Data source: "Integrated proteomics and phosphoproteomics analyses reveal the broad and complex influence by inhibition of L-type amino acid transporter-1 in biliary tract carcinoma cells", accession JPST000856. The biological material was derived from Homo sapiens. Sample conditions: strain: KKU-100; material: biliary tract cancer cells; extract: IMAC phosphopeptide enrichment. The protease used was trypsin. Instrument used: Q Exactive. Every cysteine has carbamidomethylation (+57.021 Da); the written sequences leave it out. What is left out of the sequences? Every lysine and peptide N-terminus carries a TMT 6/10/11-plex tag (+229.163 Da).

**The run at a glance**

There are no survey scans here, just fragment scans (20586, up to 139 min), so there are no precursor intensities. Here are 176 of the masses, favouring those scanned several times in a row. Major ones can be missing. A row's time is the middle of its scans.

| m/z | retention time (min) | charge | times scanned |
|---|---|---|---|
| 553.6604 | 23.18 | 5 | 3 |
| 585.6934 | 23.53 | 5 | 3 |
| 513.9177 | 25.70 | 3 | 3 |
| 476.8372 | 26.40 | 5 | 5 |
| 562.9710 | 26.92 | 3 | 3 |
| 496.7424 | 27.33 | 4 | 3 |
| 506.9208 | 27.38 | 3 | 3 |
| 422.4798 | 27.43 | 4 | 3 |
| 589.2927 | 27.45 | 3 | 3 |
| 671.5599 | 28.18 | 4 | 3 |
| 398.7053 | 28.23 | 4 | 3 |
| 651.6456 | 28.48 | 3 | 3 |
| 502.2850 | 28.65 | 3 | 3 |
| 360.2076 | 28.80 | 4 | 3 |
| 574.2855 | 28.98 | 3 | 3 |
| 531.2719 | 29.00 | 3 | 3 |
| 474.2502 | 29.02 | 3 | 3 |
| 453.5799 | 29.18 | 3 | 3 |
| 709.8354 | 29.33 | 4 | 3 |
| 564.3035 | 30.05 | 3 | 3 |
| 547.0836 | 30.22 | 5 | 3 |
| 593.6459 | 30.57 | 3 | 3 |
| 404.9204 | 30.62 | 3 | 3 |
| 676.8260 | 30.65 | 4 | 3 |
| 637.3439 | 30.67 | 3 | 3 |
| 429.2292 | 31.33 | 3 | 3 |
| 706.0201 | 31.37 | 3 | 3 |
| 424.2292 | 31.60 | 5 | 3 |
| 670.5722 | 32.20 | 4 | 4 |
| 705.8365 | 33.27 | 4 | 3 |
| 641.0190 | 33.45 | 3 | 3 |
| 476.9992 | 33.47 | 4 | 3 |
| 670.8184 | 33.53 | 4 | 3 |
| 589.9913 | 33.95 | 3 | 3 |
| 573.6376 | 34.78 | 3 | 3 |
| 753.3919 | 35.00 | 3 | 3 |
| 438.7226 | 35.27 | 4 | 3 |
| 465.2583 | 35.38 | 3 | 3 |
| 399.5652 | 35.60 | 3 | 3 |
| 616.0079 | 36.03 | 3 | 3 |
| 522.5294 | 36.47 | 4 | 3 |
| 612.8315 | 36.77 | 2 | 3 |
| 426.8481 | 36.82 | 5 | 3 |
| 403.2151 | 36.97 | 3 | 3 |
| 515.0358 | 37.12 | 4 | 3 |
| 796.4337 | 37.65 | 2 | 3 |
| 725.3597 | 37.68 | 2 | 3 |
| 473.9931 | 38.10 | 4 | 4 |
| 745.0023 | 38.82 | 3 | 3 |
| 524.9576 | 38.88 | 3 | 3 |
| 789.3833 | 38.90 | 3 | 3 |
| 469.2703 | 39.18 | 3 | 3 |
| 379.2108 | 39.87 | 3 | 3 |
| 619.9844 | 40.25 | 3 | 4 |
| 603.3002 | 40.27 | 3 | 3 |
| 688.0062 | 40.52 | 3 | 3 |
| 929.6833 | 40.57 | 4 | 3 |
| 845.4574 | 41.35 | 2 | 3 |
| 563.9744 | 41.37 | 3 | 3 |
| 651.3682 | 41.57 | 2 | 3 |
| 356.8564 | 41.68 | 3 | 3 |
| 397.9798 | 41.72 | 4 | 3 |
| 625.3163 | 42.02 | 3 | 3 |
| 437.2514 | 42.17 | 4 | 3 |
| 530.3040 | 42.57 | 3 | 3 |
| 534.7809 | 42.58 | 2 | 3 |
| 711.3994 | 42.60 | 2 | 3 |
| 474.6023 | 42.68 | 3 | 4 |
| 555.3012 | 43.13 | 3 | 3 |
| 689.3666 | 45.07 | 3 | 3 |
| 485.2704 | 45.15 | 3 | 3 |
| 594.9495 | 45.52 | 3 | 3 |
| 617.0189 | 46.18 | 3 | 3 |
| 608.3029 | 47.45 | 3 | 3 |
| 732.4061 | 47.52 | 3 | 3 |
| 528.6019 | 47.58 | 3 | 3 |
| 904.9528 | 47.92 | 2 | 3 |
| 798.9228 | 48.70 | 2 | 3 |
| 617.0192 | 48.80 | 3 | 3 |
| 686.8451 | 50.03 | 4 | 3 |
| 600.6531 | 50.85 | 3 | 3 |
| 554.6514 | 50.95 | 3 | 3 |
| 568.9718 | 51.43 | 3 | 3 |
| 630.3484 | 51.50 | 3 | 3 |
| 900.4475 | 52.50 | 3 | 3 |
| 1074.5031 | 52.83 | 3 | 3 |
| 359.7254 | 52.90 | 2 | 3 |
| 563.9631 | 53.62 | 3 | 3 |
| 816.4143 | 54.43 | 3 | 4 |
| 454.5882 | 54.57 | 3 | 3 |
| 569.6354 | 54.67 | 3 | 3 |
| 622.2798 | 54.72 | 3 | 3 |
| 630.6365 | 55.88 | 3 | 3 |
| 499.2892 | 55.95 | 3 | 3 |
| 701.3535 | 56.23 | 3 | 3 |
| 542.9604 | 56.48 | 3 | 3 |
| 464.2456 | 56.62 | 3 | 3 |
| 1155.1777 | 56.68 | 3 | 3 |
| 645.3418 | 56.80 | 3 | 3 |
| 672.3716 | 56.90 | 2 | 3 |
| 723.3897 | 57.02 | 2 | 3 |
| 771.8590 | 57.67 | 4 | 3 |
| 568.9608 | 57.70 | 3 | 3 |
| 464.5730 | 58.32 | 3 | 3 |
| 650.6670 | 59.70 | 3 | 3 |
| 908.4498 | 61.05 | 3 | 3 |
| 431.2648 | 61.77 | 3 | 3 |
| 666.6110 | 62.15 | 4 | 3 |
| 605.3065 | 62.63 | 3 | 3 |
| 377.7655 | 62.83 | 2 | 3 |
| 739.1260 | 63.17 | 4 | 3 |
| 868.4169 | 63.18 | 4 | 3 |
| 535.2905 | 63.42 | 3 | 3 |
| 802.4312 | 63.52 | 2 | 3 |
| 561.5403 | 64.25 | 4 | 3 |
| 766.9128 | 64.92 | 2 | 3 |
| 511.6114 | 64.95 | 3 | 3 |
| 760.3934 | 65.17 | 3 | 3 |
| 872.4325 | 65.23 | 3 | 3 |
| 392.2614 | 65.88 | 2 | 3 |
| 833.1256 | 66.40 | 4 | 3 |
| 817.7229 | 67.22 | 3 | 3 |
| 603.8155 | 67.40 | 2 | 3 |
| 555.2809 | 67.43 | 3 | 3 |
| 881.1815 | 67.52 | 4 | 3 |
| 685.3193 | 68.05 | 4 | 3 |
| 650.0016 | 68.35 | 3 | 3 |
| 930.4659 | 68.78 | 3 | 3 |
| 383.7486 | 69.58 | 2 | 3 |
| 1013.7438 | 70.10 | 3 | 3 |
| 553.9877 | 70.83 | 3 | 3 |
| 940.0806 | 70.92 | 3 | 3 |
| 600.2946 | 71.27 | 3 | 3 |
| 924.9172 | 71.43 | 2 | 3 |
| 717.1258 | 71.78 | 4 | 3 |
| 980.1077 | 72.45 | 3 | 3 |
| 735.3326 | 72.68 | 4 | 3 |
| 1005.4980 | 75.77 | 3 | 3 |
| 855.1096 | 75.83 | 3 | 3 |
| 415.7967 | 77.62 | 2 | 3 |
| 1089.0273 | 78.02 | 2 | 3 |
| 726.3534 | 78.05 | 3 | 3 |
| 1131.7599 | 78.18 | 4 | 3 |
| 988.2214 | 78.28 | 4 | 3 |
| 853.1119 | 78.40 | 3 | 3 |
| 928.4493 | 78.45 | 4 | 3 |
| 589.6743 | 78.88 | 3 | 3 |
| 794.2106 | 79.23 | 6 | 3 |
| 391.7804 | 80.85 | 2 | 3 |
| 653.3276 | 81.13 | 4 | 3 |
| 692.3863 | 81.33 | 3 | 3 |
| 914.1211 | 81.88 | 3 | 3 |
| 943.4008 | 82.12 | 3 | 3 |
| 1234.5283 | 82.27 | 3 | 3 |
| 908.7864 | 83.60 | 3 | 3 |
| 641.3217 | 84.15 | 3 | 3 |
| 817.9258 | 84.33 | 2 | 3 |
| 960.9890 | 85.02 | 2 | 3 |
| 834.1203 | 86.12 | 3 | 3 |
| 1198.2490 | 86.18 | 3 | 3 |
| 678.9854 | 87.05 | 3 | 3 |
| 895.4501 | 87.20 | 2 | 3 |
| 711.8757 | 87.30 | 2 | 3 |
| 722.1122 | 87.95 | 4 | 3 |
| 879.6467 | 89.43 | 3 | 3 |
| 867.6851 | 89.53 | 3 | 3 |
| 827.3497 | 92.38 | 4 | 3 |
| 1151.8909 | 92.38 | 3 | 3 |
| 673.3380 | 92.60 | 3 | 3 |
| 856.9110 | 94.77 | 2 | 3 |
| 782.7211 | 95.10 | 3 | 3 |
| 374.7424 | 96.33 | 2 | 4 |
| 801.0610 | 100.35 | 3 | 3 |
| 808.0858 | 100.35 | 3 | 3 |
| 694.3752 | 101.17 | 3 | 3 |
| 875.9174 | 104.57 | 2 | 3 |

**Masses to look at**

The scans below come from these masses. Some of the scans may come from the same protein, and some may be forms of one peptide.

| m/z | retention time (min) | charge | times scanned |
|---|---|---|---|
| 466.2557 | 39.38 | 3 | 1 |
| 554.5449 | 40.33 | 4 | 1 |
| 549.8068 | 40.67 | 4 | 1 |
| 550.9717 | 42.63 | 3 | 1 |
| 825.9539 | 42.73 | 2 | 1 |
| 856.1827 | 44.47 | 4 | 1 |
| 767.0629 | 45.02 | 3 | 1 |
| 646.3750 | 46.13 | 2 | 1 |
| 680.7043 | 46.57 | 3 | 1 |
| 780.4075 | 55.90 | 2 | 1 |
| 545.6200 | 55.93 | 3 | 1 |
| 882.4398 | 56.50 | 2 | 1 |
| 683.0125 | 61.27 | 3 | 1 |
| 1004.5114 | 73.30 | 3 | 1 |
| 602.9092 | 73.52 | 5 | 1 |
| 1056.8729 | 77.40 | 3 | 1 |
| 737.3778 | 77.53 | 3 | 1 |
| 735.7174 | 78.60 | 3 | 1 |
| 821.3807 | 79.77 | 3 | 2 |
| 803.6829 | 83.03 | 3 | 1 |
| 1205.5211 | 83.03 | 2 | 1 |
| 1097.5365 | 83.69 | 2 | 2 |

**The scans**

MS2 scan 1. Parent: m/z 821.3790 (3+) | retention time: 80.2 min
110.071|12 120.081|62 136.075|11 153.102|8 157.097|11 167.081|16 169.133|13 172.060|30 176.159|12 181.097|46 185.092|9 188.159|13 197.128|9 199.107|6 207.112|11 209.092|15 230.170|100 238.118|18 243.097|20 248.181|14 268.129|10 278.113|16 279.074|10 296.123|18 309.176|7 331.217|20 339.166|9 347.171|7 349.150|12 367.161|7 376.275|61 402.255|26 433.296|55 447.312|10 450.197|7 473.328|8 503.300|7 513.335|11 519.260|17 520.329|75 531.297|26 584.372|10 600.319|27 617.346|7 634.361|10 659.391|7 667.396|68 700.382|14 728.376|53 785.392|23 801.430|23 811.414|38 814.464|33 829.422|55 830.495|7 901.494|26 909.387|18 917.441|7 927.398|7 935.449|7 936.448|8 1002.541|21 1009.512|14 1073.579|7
Top candidate: TAES(ph)QTPT(ph)PSATSFFSGK, good, 85%; or TAES(ph)QTPTPS(ph)ATSFFSGK, speculative, 10%; or TAESQT(ph)PT(ph)PSATSFFSGK, speculative, 5%
Source protein: Double-stranded RNA-specific adenosine deaminase (ADAR, P55265)
Assigned peaks (top candidate):
230.170: cleaved tag
520.329: y3
667.396: y4
120.081: immonium F
376.275: y1
433.296: y2
829.422: b6-H3PO4
728.376: b5-H3PO4
181.097: internal-TP-H2O
814.464: y5
600.319: b4-H3PO4
901.494: y6
402.255: b2
531.297: b3
1002.541: y7
331.217: b1
909.387: b6-H2O
167.081: internal-PS-H2O
157.097: internal-PS-CO
279.074: internal-PT(ph)
185.092: internal-PS
917.441: y15-H3PO4 2+
1073.579: y8
503.300: a3
927.398: b6
199.107: internal-TP

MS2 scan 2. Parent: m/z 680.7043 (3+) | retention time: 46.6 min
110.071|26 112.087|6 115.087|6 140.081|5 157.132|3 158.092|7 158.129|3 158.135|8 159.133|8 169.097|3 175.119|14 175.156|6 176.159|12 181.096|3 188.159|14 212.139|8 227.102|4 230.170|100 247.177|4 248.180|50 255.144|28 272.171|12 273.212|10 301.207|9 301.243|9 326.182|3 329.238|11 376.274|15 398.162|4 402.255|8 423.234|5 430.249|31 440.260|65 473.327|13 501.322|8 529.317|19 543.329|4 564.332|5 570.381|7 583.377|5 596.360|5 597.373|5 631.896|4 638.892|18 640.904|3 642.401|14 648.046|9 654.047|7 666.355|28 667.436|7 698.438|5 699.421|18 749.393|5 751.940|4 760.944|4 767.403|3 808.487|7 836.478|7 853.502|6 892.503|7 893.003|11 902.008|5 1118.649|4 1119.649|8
Top candidate: AEVLGHKT(ph)PEPAPR, firm, 99%
Source protein: Septin-9 (SEPTIN9, Q9UHD8)
Assigned peaks:
230.170: cleaved tag
440.260: y4
430.249: b2
255.144: y2-NH3
666.355: y6
110.071: immonium H
529.317: b3
699.421: b5
638.892: b8-H3PO4 2+
175.119: y1
642.401: b4
272.171: y2
273.212: a1
648.046: precursor-H3PO4 3+
301.207: b1
501.322: a3
402.255: a2
808.487: a6
158.092: y1-NH3
836.478: b6
112.087: immonium R-NH3
597.373: b7 2+
423.234: y4-NH3
749.393: y7-H3PO4
751.940: b10-H3PO4 2+
227.102: internal-PE
326.182: y3-NH3
169.097: internal-PA

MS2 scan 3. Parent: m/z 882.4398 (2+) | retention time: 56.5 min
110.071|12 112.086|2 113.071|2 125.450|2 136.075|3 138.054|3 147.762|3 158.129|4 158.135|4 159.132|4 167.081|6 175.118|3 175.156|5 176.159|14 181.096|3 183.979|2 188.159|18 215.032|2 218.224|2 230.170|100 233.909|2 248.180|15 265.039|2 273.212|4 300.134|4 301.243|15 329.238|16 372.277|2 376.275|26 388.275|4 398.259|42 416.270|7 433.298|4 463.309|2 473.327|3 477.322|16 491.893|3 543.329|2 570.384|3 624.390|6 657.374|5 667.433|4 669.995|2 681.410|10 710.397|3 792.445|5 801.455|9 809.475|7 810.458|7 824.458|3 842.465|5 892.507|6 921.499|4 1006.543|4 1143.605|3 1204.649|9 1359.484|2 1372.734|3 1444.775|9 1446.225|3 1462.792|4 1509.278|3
Top candidate: VSPT(ph)NM(ox)QGFTK, tentative, 55%; or VS(ph)PTNM(ox)QGFTK, tentative, 45%
Source protein: Histone deacetylase 3 (HDAC3, O15379)
Assigned peaks (top candidate):
230.170: cleaved tag
398.259: b2-H2O
376.275: y1
329.238: b1
477.322: y2
301.243: a1
681.410: y4
809.475: y5
416.270: b2
624.390: y3
892.507: y6-CH4SO
792.445: y5-NH3
1006.543: y7-CH4SO
388.275: a2
710.397: b5-H3PO4

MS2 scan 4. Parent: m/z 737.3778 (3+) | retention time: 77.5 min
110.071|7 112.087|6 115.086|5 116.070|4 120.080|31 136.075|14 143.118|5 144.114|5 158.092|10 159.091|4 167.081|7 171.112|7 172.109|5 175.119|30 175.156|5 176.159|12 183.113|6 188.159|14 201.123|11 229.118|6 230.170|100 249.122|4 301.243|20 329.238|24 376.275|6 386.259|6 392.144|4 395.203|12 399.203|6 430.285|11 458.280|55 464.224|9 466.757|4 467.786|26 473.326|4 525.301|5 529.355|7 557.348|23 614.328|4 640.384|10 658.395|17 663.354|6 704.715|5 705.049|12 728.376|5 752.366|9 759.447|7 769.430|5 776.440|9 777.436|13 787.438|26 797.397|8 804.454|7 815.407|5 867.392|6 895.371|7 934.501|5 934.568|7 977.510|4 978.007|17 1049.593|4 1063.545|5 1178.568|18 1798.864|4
Top candidate: VEVTEFEDIKS(ph)GYR, firm, 99%
Source protein: Protein SET (SET, Q01105) (or a close relative)
Assigned peaks:
230.170: cleaved tag
458.280: b2
120.080: immonium F
175.119: y1
787.438: b5
467.786: y6-H3PO4 2+
329.238: b1
557.348: b3
301.243: a1
1178.568: b8
658.395: b4
136.075: immonium Y
395.203: y3
201.123: internal-VT
430.285: a2
640.384: b4-H2O
158.092: y1-NH3
464.224: y4-H3PO4
934.568: y6-H3PO4
759.447: a5
529.355: a3
663.354: y9-H3PO4 2+
229.118: internal-EV
183.113: internal-VT-H2O
112.087: immonium R-NH3
1063.545: b7
769.430: b5-H2O
525.301: y7-H3PO4 2+
704.715: precursor-H3PO4 3+
934.501: b6
392.144: internal-FED
1049.593: y7-H3PO4

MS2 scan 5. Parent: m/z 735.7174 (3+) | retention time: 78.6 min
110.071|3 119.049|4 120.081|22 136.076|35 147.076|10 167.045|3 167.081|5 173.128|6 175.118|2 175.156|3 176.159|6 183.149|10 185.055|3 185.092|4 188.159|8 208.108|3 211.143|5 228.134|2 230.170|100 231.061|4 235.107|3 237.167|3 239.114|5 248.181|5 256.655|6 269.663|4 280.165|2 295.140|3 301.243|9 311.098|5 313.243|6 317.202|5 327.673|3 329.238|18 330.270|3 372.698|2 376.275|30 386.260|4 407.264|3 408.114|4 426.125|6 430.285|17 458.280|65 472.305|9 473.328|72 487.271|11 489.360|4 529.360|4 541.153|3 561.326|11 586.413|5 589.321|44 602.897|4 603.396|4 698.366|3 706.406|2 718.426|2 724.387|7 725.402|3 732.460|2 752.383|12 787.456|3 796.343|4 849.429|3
Top candidate: not identified

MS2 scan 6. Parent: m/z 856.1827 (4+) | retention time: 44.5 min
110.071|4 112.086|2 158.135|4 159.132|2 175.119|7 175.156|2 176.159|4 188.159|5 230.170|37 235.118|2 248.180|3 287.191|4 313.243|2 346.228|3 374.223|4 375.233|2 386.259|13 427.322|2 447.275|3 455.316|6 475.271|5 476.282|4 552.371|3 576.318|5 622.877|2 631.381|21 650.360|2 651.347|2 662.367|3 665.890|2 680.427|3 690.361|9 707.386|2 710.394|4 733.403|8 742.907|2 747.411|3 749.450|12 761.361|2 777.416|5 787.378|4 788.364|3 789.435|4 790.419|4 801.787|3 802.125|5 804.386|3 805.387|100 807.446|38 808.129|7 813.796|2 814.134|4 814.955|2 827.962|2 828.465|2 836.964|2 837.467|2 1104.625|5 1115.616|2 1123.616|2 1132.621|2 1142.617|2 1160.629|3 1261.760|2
Top candidate: GSTTNDPPKQS(ph)PGSTS(ph)PKPPHTLSR, good, 95%
Source protein: Ribosomal RNA-processing protein 8 (RRP8, O43159)
Assigned peaks:
805.387: b6
807.446: y7
230.170: cleaved tag
631.381: y9 2+
690.361: b5
175.119: y1
455.316: internal-PK
777.416: b11-H3PO4 2+
475.271: b3
576.318: b4
287.191: b1
110.071: immonium H
787.378: b6-H2O
710.394: y6
476.282: y4
789.435: y7-H2O
374.223: b2
790.419: y7-NH3
552.371: internal-PPK
662.367: a5
788.364: b6-NH3
680.427: internal-PPKQ
447.275: a3
346.228: a2
112.086: immonium R-NH3
375.233: y3
427.322: internal-PK-CO
837.467: y14-H3PO4 2+ 13C
742.907: b10 2+
1261.760: y9
235.118: internal-PH
836.964: y14-H3PO4 2+
665.890: y10-H3PO4 2+

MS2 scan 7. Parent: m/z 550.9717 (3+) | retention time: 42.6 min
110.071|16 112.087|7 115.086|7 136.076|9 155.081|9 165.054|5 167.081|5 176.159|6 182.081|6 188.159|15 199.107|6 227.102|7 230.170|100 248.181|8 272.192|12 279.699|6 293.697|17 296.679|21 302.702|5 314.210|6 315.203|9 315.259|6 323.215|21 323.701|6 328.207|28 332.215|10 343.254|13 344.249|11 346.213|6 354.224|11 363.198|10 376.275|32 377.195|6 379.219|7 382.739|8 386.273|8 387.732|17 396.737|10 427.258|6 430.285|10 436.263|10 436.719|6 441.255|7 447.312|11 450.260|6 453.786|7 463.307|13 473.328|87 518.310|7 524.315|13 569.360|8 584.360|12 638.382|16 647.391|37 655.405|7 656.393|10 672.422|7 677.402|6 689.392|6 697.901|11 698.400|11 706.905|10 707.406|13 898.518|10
Top candidate: LSRS(ph)PEAQPK, firm, 99%
Source protein: Double-stranded RNA-specific adenosine deaminase (ADAR, P55265)
Assigned peaks:
230.170: cleaved tag
473.328: y2
376.275: y1
328.207: b4-H3PO4 2+
293.697: b3 2+
343.254: b1
584.360: y3-NH3
430.285: b2
898.518: y6
569.360: b3-NH3
655.405: b4-H3PO4
518.310: precursor-H3PO4 3+
672.422: y4
112.087: immonium R-NH3
441.255: b6-H3PO4 2+
315.259: a1
377.195: b4 2+

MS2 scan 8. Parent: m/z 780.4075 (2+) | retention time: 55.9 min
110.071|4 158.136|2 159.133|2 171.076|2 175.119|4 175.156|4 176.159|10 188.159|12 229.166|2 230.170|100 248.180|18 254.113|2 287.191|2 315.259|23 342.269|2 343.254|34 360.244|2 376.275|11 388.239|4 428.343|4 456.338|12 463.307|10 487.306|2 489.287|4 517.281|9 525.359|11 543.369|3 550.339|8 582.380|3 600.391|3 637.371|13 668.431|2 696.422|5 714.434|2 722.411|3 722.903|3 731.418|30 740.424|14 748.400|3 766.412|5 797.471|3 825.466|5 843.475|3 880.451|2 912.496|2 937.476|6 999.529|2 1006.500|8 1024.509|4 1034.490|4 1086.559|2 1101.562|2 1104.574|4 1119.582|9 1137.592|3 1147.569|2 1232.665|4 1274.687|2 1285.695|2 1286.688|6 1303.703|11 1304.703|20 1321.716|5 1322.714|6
Top candidate: LLS(ph)GNESSSK, firm, 99%
Source protein: Protein FAM133A (FAM133A, Q8N9E0)
Assigned peaks:
230.170: cleaved tag
343.254: b1
731.418: precursor-H3PO4 2+
315.259: a1
637.371: y4
456.338: b2
525.359: b3-H3PO4
376.275: y1
463.307: y2
1119.582: y9-H3PO4
550.339: y3
1006.500: y8-H3PO4
937.476: y7
825.466: b6-H3PO4
766.412: y5
696.422: b5-H3PO4
428.343: a2
748.400: y5-H2O
582.380: b4-H3PO4
880.451: y6
912.496: b7-H3PO4
999.529: b8-H3PO4
1086.559: b9-H3PO4

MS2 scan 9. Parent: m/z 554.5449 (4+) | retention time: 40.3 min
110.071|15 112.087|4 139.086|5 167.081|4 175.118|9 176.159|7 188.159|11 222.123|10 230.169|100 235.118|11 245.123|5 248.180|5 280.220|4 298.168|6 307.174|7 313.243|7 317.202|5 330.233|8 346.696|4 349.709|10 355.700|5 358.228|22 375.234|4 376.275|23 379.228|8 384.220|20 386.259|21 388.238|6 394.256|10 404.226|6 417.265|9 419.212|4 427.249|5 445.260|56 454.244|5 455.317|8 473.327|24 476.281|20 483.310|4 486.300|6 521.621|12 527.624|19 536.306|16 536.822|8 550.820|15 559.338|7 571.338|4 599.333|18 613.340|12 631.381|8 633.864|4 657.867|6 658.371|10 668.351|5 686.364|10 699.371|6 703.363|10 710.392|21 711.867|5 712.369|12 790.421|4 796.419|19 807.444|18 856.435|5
Relative to scan 6, this peptide measures about 1206.55 Da lighter. The peaks in common include that scan's y1, y3, y4, y6, y7 and y9 2+.
Top candidate: QSPGSTS(ph)PKPPHTLSR, good, 85%; or QSPGST(ph)SPKPPHTLSR, speculative, 10%
Source protein: Ribosomal RNA-processing protein 8 (RRP8, O43159)
Assigned peaks (top candidate):
230.169: cleaved tag
445.260: b2
358.228: b1
710.392: y6
476.281: y4
599.333: b4
807.444: y7
110.071: immonium H
613.340: y5
686.364: b5
658.371: a5
175.118: y1
417.265: a2
330.233: a1
631.381: y9 2+
307.174: y5 2+
298.168: y5-H2O 2+
404.226: y7 2+
856.435: b7-H3PO4
355.700: y6 2+
245.123: y2-NH3
427.249: b2-H2O
668.351: b5-H2O
375.234: y3
790.421: y7-NH3
346.696: y6-H2O 2+
571.338: a4
112.087: immonium R-NH3

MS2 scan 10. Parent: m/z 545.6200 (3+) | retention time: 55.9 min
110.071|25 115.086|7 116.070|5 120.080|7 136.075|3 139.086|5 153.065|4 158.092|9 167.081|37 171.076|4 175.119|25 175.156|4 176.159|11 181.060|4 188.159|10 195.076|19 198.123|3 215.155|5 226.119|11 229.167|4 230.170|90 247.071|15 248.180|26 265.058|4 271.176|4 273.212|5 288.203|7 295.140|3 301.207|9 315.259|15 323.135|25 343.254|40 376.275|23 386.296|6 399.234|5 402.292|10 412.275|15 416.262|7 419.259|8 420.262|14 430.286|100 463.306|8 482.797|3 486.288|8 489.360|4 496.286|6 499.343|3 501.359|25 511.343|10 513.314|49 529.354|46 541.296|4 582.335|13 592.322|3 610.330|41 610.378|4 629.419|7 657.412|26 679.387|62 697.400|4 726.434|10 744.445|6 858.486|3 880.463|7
Top candidate: LSVQSNPS(ph)PQLR, firm, 99%
Source protein: Zinc finger CCCH domain-containing protein 11A (ZC3H11A, O75152) (or a close relative)
Assigned peaks:
430.286: b2
230.170: cleaved tag
679.387: y6-H3PO4
513.314: y4
529.354: b3
343.254: b1
657.412: b4
501.359: a3
175.119: y1
315.259: a1
412.275: b2-H2O
582.335: y5-H3PO4
226.119: internal-PQ
402.292: a2
726.434: b5-H2O
511.343: b3-H2O
158.092: y1-NH3
880.463: y8-H3PO4
416.262: y3
629.419: a4
288.203: y2
496.286: y4-NH3
744.445: b5
399.234: y3-NH3
271.176: y2-NH3
265.058: internal-PS(ph)
858.486: b6
198.123: internal-PQ-CO

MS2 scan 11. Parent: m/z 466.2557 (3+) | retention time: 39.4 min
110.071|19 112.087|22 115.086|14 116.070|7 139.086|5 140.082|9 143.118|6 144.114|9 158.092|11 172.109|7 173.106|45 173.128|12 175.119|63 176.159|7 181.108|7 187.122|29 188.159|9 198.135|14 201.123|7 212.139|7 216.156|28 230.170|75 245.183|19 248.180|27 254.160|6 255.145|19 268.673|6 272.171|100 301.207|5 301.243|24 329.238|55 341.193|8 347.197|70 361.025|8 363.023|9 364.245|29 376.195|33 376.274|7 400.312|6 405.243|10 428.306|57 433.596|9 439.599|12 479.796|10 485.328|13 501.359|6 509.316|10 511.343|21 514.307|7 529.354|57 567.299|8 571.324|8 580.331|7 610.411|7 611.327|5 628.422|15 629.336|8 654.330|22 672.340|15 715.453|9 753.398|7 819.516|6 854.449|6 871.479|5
Top candidate: VVTVSSRS(ph)PR, firm, 99%
Source protein: Protein cramped-like (CRAMP1, Q96RY5)
Assigned peaks:
272.171: y2
230.170: cleaved tag
175.119: y1
529.354: b3
428.306: b2
329.238: b1
301.243: a1
112.087: immonium R-NH3
511.343: b3-H2O
255.145: y2-NH3
628.422: b4
173.128: internal-VT-CO
158.092: y1-NH3
479.796: b7 2+
715.453: b5
433.596: precursor-H3PO4 3+
341.193: y3-H3PO4
610.411: b4-H2O
514.307: b8-H3PO4 2+
201.123: internal-VT
254.160: y2-H2O
400.312: a2
501.359: a3
871.479: y8-H3PO4

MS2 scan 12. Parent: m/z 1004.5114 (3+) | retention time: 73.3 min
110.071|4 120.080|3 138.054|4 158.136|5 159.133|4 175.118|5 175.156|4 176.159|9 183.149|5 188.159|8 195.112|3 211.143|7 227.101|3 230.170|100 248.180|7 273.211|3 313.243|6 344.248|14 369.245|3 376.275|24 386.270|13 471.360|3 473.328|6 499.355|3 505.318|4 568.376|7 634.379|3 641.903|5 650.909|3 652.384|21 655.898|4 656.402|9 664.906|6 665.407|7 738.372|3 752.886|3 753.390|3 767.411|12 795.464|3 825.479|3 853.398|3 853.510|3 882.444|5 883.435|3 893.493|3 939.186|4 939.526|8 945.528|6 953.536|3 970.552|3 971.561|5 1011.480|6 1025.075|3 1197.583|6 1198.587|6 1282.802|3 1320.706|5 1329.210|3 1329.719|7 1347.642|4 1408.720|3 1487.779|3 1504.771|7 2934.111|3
Top candidate: RLS(ph)SAS(ph)TGKPPLSVEDDFEK isolated at M+1, speculative, 35%; or RLS(ph)SAST(ph)GKPPLSVEDDFEK isolated at M+1, speculative, 20%; or RLS(ph)S(ph)ASTGKPPLSVEDDFEK isolated at M+1, speculative, 15%; or RLSS(ph)AS(ph)TGKPPLSVEDDFEK isolated at M+1, speculative, 15%
Source protein: Zinc finger CCCH domain-containing protein 11A (ZC3H11A, O75152) (or a close relative)
Assigned peaks (top candidate):
230.170: cleaved tag
376.275: y1
652.384: y3
386.270: b1
767.411: y4
1504.771: y11
568.376: b3-H3PO4
1011.480: y6
1198.587: y8 13C
1197.583: y8
882.444: y5
505.318: y2
471.360: a2
120.080: immonium F
499.355: b2
634.379: y3-H2O
753.390: b4
752.886: y11 2+

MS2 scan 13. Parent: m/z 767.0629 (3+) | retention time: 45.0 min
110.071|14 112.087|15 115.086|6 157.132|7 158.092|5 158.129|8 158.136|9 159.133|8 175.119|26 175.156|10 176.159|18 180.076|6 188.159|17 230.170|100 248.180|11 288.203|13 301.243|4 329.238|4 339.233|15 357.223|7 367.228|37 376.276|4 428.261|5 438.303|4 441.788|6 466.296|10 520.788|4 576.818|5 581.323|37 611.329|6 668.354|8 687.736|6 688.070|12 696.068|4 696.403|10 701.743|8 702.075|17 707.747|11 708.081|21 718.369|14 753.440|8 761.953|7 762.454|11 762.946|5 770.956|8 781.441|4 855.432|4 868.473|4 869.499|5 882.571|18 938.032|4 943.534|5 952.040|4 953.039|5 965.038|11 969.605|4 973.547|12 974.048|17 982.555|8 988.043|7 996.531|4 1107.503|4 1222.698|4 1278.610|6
Top candidate: HVDSLSQRS(ph)PKAS(ph)LR, firm, 99%
Source protein: Septin-9 (SEPTIN9, Q9UHD8)
Assigned peaks:
230.170: cleaved tag
367.228: b1
581.323: b3
175.119: y1
882.571: y6-H3PO4
112.087: immonium R-NH3
339.233: a1
110.071: immonium H
288.203: y2
466.296: b2
668.354: b4
753.440: a5
357.223: y3-H3PO4
441.788: y6-H3PO4 2+
611.329: b9-H3PO4 2+
428.261: y4-H3PO4
576.818: b8 2+
158.092: y1-NH3
868.473: b6
996.531: b7
781.441: b5
438.303: a2

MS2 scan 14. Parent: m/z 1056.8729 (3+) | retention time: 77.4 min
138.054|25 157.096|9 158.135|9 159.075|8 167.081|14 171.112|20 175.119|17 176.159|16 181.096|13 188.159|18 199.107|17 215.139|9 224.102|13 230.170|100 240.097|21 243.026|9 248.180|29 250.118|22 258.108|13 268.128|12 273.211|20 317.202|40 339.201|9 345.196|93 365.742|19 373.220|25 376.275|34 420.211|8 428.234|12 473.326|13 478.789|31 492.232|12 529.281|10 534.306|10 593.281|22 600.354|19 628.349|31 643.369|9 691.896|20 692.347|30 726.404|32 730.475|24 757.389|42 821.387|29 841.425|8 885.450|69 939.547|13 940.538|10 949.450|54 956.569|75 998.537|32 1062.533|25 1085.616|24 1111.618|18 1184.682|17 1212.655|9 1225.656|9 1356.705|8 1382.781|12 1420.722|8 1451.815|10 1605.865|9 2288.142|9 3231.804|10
Top candidate: N(deam)M(ox)T(ph)VEQLLTGSPTSPTVEPEKPTR isolated at M+1, good, 90%
Source protein: (E3-independent) E2 ubiquitin-conjugating enzyme (UBE2O, Q9C0C9)
Assigned peaks:
230.170: cleaved tag
345.196: b1
956.569: y6
317.202: a1
726.404: y11-H2O 2+
478.789: y6 2+
373.220: y3
1085.616: y7
730.475: y4
691.896: y10 2+
365.742: y4 2+
1184.682: y8
175.119: y1
939.547: y6-NH3
492.232: b2
1382.781: y10
428.234: b2-CH4SO
534.306: y7-H2O 2+
1451.815: y11-H2O
643.369: y9 2+

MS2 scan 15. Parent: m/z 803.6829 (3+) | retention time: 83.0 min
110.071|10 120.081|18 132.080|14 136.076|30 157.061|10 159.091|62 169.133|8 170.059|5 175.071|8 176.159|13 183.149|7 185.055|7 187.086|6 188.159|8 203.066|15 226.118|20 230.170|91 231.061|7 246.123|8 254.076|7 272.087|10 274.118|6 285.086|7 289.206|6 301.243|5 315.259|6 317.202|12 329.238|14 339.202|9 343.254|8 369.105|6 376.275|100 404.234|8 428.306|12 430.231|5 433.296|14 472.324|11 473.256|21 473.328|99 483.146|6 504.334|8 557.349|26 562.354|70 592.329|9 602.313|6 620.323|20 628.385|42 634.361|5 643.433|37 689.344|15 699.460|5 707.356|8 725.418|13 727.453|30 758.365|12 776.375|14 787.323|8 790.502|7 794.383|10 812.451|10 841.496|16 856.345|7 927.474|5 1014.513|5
Top candidate: SSS(ph)FSSWDDSSDSYWK, good, 85%; or SSSFS(ph)SWDDSSDSYWK, speculative, 5%
Source protein: ADP-ribosylation factor GTPase-activating protein 3 (ARFGAP3, Q9NP61)
Assigned peaks (top candidate):
376.275: y1
230.170: cleaved tag
562.354: y2
159.091: immonium W
136.076: immonium Y
473.256: b3-H3PO4
620.323: b4-H3PO4
120.081: immonium F
725.418: y3
317.202: b1
812.451: y4
794.383: b6-H3PO4
787.323: b5-H2O
707.356: b5-H3PO4
404.234: b2
289.206: a1
927.474: y5
1014.513: y6

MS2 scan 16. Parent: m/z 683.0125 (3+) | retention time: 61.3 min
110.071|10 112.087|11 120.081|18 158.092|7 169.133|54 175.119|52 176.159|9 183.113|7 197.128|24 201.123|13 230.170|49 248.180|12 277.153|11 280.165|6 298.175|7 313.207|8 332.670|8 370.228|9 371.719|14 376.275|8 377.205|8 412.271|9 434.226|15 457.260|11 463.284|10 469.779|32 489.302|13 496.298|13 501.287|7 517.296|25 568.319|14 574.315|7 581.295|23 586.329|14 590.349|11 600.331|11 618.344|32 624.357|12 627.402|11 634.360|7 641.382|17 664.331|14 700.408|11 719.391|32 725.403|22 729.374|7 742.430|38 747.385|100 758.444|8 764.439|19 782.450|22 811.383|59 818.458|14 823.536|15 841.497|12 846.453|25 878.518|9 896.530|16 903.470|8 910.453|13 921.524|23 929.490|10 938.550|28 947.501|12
Top candidate: M(ox)GFTEVTPVTGAS(ph)LRR, tentative, 55%; or M(ox)GFTEVTPVT(ph)GASLRR, tentative, 40%
Source protein: Double-stranded RNA-specific adenosine deaminase (ADAR, P55265)
Assigned peaks (top candidate):
747.385: b5-CH4SO
811.383: b5
175.119: y1
230.170: cleaved tag
742.430: y7-H3PO4
618.344: b4-CH4SO
469.779: y9-H3PO4 2+
938.550: y9-H3PO4
517.296: b3-CH4SO
846.453: b6-CH4SO
581.295: b3
120.081: immonium F
641.382: y6-H3PO4
434.226: b2
664.331: b4-H2O
371.719: y7-H3PO4 2+
910.453: b6
841.497: y8-H3PO4
947.501: b7-CH4SO
112.087: immonium R-NH3
370.228: b2-CH4SO
332.670: y5-H2O 2+
377.205: b1
313.207: y2-H2O
298.175: internal-VTP
634.360: y12-H3PO4 2+
158.092: y1-NH3
280.165: internal-VTP-H2O

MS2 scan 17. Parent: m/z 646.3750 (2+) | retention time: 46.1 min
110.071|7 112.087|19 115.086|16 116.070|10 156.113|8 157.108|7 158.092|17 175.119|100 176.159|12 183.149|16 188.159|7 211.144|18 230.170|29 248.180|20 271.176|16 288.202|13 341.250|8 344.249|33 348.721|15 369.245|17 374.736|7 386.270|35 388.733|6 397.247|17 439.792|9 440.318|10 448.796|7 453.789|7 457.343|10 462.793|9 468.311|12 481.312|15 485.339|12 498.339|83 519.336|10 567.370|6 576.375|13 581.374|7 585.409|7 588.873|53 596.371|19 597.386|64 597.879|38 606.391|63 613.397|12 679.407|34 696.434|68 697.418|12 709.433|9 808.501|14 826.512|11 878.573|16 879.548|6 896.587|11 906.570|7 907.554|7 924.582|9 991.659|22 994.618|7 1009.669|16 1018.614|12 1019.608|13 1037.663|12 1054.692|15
Top candidate: RVQT(ph)PLLR, firm, 99%
Source protein: Septin-9 (SEPTIN9, Q9UHD8)
Assigned peaks:
175.119: y1
498.339: y4
696.434: b4-H3PO4
597.386: precursor-H3PO4 2+
386.270: b1
230.170: cleaved tag
596.371: b3-NH3
112.087: immonium R-NH3
211.144: internal-PL
158.092: y1-NH3
397.247: b5-H3PO4 2+
183.149: internal-PL-CO
271.176: y2-NH3
348.721: b4-H3PO4 2+
481.312: y4-NH3
808.501: y7-H3PO4
288.202: y2
468.311: b2-NH3
613.397: b3
485.339: b2
457.343: a2
709.433: y6-H3PO4
453.789: b6-H3PO4 2+
581.374: y5-H3PO4
157.108: y1-H2O
906.570: b6-H3PO4

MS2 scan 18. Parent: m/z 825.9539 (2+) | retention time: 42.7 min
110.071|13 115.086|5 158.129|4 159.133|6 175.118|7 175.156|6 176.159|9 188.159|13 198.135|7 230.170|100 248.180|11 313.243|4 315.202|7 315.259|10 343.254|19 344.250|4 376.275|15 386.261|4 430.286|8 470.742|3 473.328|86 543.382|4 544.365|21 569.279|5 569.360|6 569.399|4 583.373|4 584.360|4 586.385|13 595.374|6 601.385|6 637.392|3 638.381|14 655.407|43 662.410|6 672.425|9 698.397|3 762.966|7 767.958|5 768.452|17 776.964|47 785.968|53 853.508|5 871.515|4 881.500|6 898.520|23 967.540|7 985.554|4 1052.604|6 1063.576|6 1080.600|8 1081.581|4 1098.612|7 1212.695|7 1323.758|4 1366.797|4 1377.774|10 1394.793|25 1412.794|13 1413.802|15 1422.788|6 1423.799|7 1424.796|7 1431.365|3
The same neutral mass as scan 7, at another charge and at about the same time. Shared peaks include that scan's b1, b2, y1, y2, y4 and y6.
Top candidate: LSRS(ph)PEAQPK, firm, 99%
Source protein: Double-stranded RNA-specific adenosine deaminase (ADAR, P55265)
Assigned peaks:
230.170: cleaved tag
473.328: y2
776.964: precursor-H3PO4 2+
655.407: b4-H3PO4
898.520: y6
343.254: b1
376.275: y1
586.385: b3
315.259: a1
672.425: y4
1080.600: b8-H3PO4
430.286: b2
967.540: y7-H3PO4
601.385: y3
569.360: b3-NH3
881.500: b6-H3PO4
584.360: y3-NH3
583.373: y3-H2O

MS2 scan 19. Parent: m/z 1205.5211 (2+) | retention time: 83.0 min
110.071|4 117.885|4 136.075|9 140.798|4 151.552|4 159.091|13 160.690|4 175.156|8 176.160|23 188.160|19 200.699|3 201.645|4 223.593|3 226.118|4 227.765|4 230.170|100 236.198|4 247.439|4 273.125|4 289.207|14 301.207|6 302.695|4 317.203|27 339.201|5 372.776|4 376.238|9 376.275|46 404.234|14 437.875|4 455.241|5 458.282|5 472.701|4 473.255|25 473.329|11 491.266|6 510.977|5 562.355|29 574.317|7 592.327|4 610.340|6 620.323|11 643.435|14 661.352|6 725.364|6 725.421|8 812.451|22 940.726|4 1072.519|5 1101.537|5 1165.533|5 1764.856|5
Top candidate: SSSFSS(ph)WDDSSDSYWK isolated at M+1, good, 90%
Source protein: ADP-ribosylation factor GTPase-activating protein 3 (ARFGAP3, Q9NP61)
Assigned peaks:
230.170: cleaved tag
376.275: y1
562.355: y2
317.203: b1
473.255: b3-H2O
812.451: y4
404.234: b2
289.207: a1
159.091: immonium W
620.323: b4-H2O
376.238: a2
136.075: immonium Y
725.421: y3
725.364: b5
491.266: b3
1101.537: y7

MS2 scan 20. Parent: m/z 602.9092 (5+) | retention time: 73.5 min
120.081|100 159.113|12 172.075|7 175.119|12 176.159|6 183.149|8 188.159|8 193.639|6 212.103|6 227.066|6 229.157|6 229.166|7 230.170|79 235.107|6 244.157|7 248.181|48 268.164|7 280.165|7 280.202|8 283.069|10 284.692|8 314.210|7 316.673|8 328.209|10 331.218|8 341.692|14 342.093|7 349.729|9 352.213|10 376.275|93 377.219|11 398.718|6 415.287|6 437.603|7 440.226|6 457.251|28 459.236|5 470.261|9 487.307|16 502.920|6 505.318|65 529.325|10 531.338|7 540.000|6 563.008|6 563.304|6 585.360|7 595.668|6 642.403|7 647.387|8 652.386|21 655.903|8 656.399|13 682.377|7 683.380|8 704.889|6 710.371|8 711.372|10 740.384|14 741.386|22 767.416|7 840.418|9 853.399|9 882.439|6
Top candidate: RLS(ph)SAS(ph)TGKPPLSVEDDFEK, speculative, 35%; or RLS(ph)SAST(ph)GKPPLSVEDDFEK, speculative, 30%; or RLSS(ph)AS(ph)TGKPPLSVEDDFEK, speculative, 10%; or RLS(ph)S(ph)ASTGKPPLSVEDDFEK, speculative, 5%
Source protein: Zinc finger CCCH domain-containing protein 11A (ZC3H11A, O75152) (or a close relative), if the peptide is right
Assigned peaks (top candidate):
120.081: immonium F
376.275: y1
230.170: cleaved tag
505.318: y2
652.386: y3
487.307: y2-H2O
328.209: b4-H3PO4 2+
284.692: b3-H3PO4 2+
710.371: b15 3+
244.157: y2-H2O 2+
767.416: y4
502.920: b9 3+
882.439: y5
704.889: b9-H3PO4 2+
193.639: b1 2+

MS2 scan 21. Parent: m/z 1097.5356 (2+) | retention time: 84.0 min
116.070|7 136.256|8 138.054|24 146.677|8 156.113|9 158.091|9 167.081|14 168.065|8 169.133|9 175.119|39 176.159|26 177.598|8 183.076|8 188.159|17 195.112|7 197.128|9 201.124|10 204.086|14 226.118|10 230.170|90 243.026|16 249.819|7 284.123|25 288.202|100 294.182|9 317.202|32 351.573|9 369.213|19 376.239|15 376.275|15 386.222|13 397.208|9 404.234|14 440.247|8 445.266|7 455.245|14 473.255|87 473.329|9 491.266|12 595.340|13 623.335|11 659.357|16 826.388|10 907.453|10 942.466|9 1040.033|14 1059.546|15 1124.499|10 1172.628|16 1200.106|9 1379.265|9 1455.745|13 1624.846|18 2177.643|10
Top candidate: SSS(ph)PAPADIAQTVQEDLR, good, 85%
Source protein: Ras GTPase-activating protein-binding protein 1 (G3BP1, Q13283)
Assigned peaks:
288.202: y2
230.170: cleaved tag
473.255: b3-H3PO4
175.119: y1
317.202: b1
284.123: internal-PAD
1172.628: y10
376.239: a2
1059.546: y9
404.234: b2
386.222: b2-H2O
1455.745: y13
397.208: internal-PADI
158.091: y1-NH3

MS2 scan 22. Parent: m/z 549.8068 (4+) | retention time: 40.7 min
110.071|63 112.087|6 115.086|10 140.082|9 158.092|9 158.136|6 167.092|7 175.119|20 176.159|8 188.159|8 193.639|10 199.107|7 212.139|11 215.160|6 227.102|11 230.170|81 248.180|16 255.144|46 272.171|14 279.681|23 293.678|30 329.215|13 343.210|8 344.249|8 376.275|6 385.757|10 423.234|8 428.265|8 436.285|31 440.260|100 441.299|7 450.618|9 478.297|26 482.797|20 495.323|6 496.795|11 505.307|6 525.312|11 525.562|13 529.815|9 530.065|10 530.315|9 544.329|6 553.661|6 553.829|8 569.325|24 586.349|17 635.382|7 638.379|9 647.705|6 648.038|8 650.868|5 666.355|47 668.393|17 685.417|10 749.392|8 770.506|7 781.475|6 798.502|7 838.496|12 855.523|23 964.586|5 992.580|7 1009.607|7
Against scan 2, this peptide measures about 156.11 Da heavier. Recurring here: that scan's y1, y2, y4 and y6. Moved by the same mass: that scan's b2 to 586.349 (b3 here), b3 to 685.417 (b4 here), b4 to 798.502 (b5 here), b5 to 855.523 (b6 here), b6 to 992.580 (b7 here).
Top candidate: RAEVLGHKT(ph)PEPAPR, firm, 99%
Source protein: Septin-9 (SEPTIN9, Q9UHD8)
Assigned peaks:
440.260: y4
230.170: cleaved tag
110.071: immonium H
666.355: y6
255.144: y2-NH3
293.678: b3 2+
569.325: b3-NH3
855.523: b6
175.119: y1
586.349: b3
668.393: b4-NH3
272.171: y2
525.562: precursor-H3PO4 4+ 13C
838.496: b6-NH3
227.102: internal-PE
525.312: precursor-H3PO4 4+
496.795: b7 2+
193.639: b1 2+
685.417: b4
450.618: b8 3+
158.092: y1-NH3
428.265: b6 2+
423.234: y4-NH3
749.392: y7-H3PO4
343.210: y3
553.829: y8-H3PO4 2+
798.502: b5
199.107: internal-PE-CO
992.580: b7
770.506: a5
112.087: immonium R-NH3
781.475: b5-NH3
495.323: internal-HK
964.586: a7
650.868: y10-H3PO4 2+

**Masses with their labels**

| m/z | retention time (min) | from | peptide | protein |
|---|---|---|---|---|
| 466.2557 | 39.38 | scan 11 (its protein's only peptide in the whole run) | VVTVSSRS(ph)PR | CRAMP1 (rests on one peptide) |
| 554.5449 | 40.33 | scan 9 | QSPGSTS(ph)PKPPHTLSR (site uncertain) | RRP8 |
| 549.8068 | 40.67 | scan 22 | RAEVLGHKT(ph)PEPAPR | SEPTIN9 |
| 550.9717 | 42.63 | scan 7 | LSRS(ph)PEAQPK | ADAR |
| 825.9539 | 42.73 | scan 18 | LSRS(ph)PEAQPK | ADAR |
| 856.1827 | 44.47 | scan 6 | GSTTNDPPKQS(ph)PGSTS(ph)PKPPHTLSR | RRP8 |
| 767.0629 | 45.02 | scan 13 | HVDSLSQRS(ph)PKAS(ph)LR | SEPTIN9 |
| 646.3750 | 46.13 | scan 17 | RVQT(ph)PLLR | SEPTIN9 |
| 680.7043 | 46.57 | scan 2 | AEVLGHKT(ph)PEPAPR | SEPTIN9 |
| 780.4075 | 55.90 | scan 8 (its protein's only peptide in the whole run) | LLS(ph)GNESSSK | FAM133A (rests on one peptide) |
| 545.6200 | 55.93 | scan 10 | LSVQSNPS(ph)PQLR | ZC3H11A (or a close relative) |
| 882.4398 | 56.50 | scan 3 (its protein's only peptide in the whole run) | VSPT(ph)NM(ox)QGFTK (site uncertain) | HDAC3 (rests on one peptide) |
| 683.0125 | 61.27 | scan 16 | M(ox)GFTEVTPVTGAS(ph)LRR (site uncertain) | ADAR |
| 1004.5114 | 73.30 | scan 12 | RLS(ph)SAS(ph)TGKPPLSVEDDFEK isolated at M+1 (site uncertain) | ZC3H11A (or a close relative) |
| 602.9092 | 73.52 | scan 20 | RLS(ph)SAS(ph)TGKPPLSVEDDFEK (only a guess) | ZC3H11A (or a close relative), if the peptide is right |
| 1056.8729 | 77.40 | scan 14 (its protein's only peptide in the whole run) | N(deam)M(ox)T(ph)VEQLLTGSPTSPTVEPEKPTR isolated at M+1 | UBE2O (rests on one peptide) |
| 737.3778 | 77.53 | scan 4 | VEVTEFEDIKS(ph)GYR | SET (or a close relative) |
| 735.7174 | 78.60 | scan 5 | unknown | - |
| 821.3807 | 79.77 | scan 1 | TAES(ph)QTPT(ph)PSATSFFSGK (site uncertain) | ADAR |
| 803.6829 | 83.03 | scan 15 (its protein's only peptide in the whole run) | SSS(ph)FSSWDDSSDSYWK (site uncertain) | ARFGAP3 (rests on one peptide) |
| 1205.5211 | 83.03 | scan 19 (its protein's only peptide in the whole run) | SSSFSS(ph)WDDSSDSYWK isolated at M+1 | ARFGAP3 (rests on one peptide) |
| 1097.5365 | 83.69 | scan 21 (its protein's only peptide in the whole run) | SSS(ph)PAPADIAQTVQEDLR | G3BP1 (rests on one peptide) |

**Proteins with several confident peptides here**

- Scans 1, 7, 16 and 18: 3 peptides of Double-stranded RNA-specific adenosine deaminase (ADAR, P55265). These scans cover residues 596-613, 802-817 and 822-831 of its 1226 residues.
- Scans 2, 13, 17 and 22: 4 peptides of Septin-9 (SEPTIN9, Q9UHD8). These scans cover residues 46-53, 77-91 and 134-148 of its 586 residues.
- Scans 6 and 9: 2 peptides of Ribosomal RNA-processing protein 8 (RRP8, O43159). These scans cover residues 161-185 of its 456 residues.
- Scans 10 and 12: 2 peptides of Zinc finger CCCH domain-containing protein 11A (ZC3H11A, O75152). These scans cover residues 125-136 and 756-775 of its 810 residues. Each could also come from a close relative. Scan 20 may belong here too.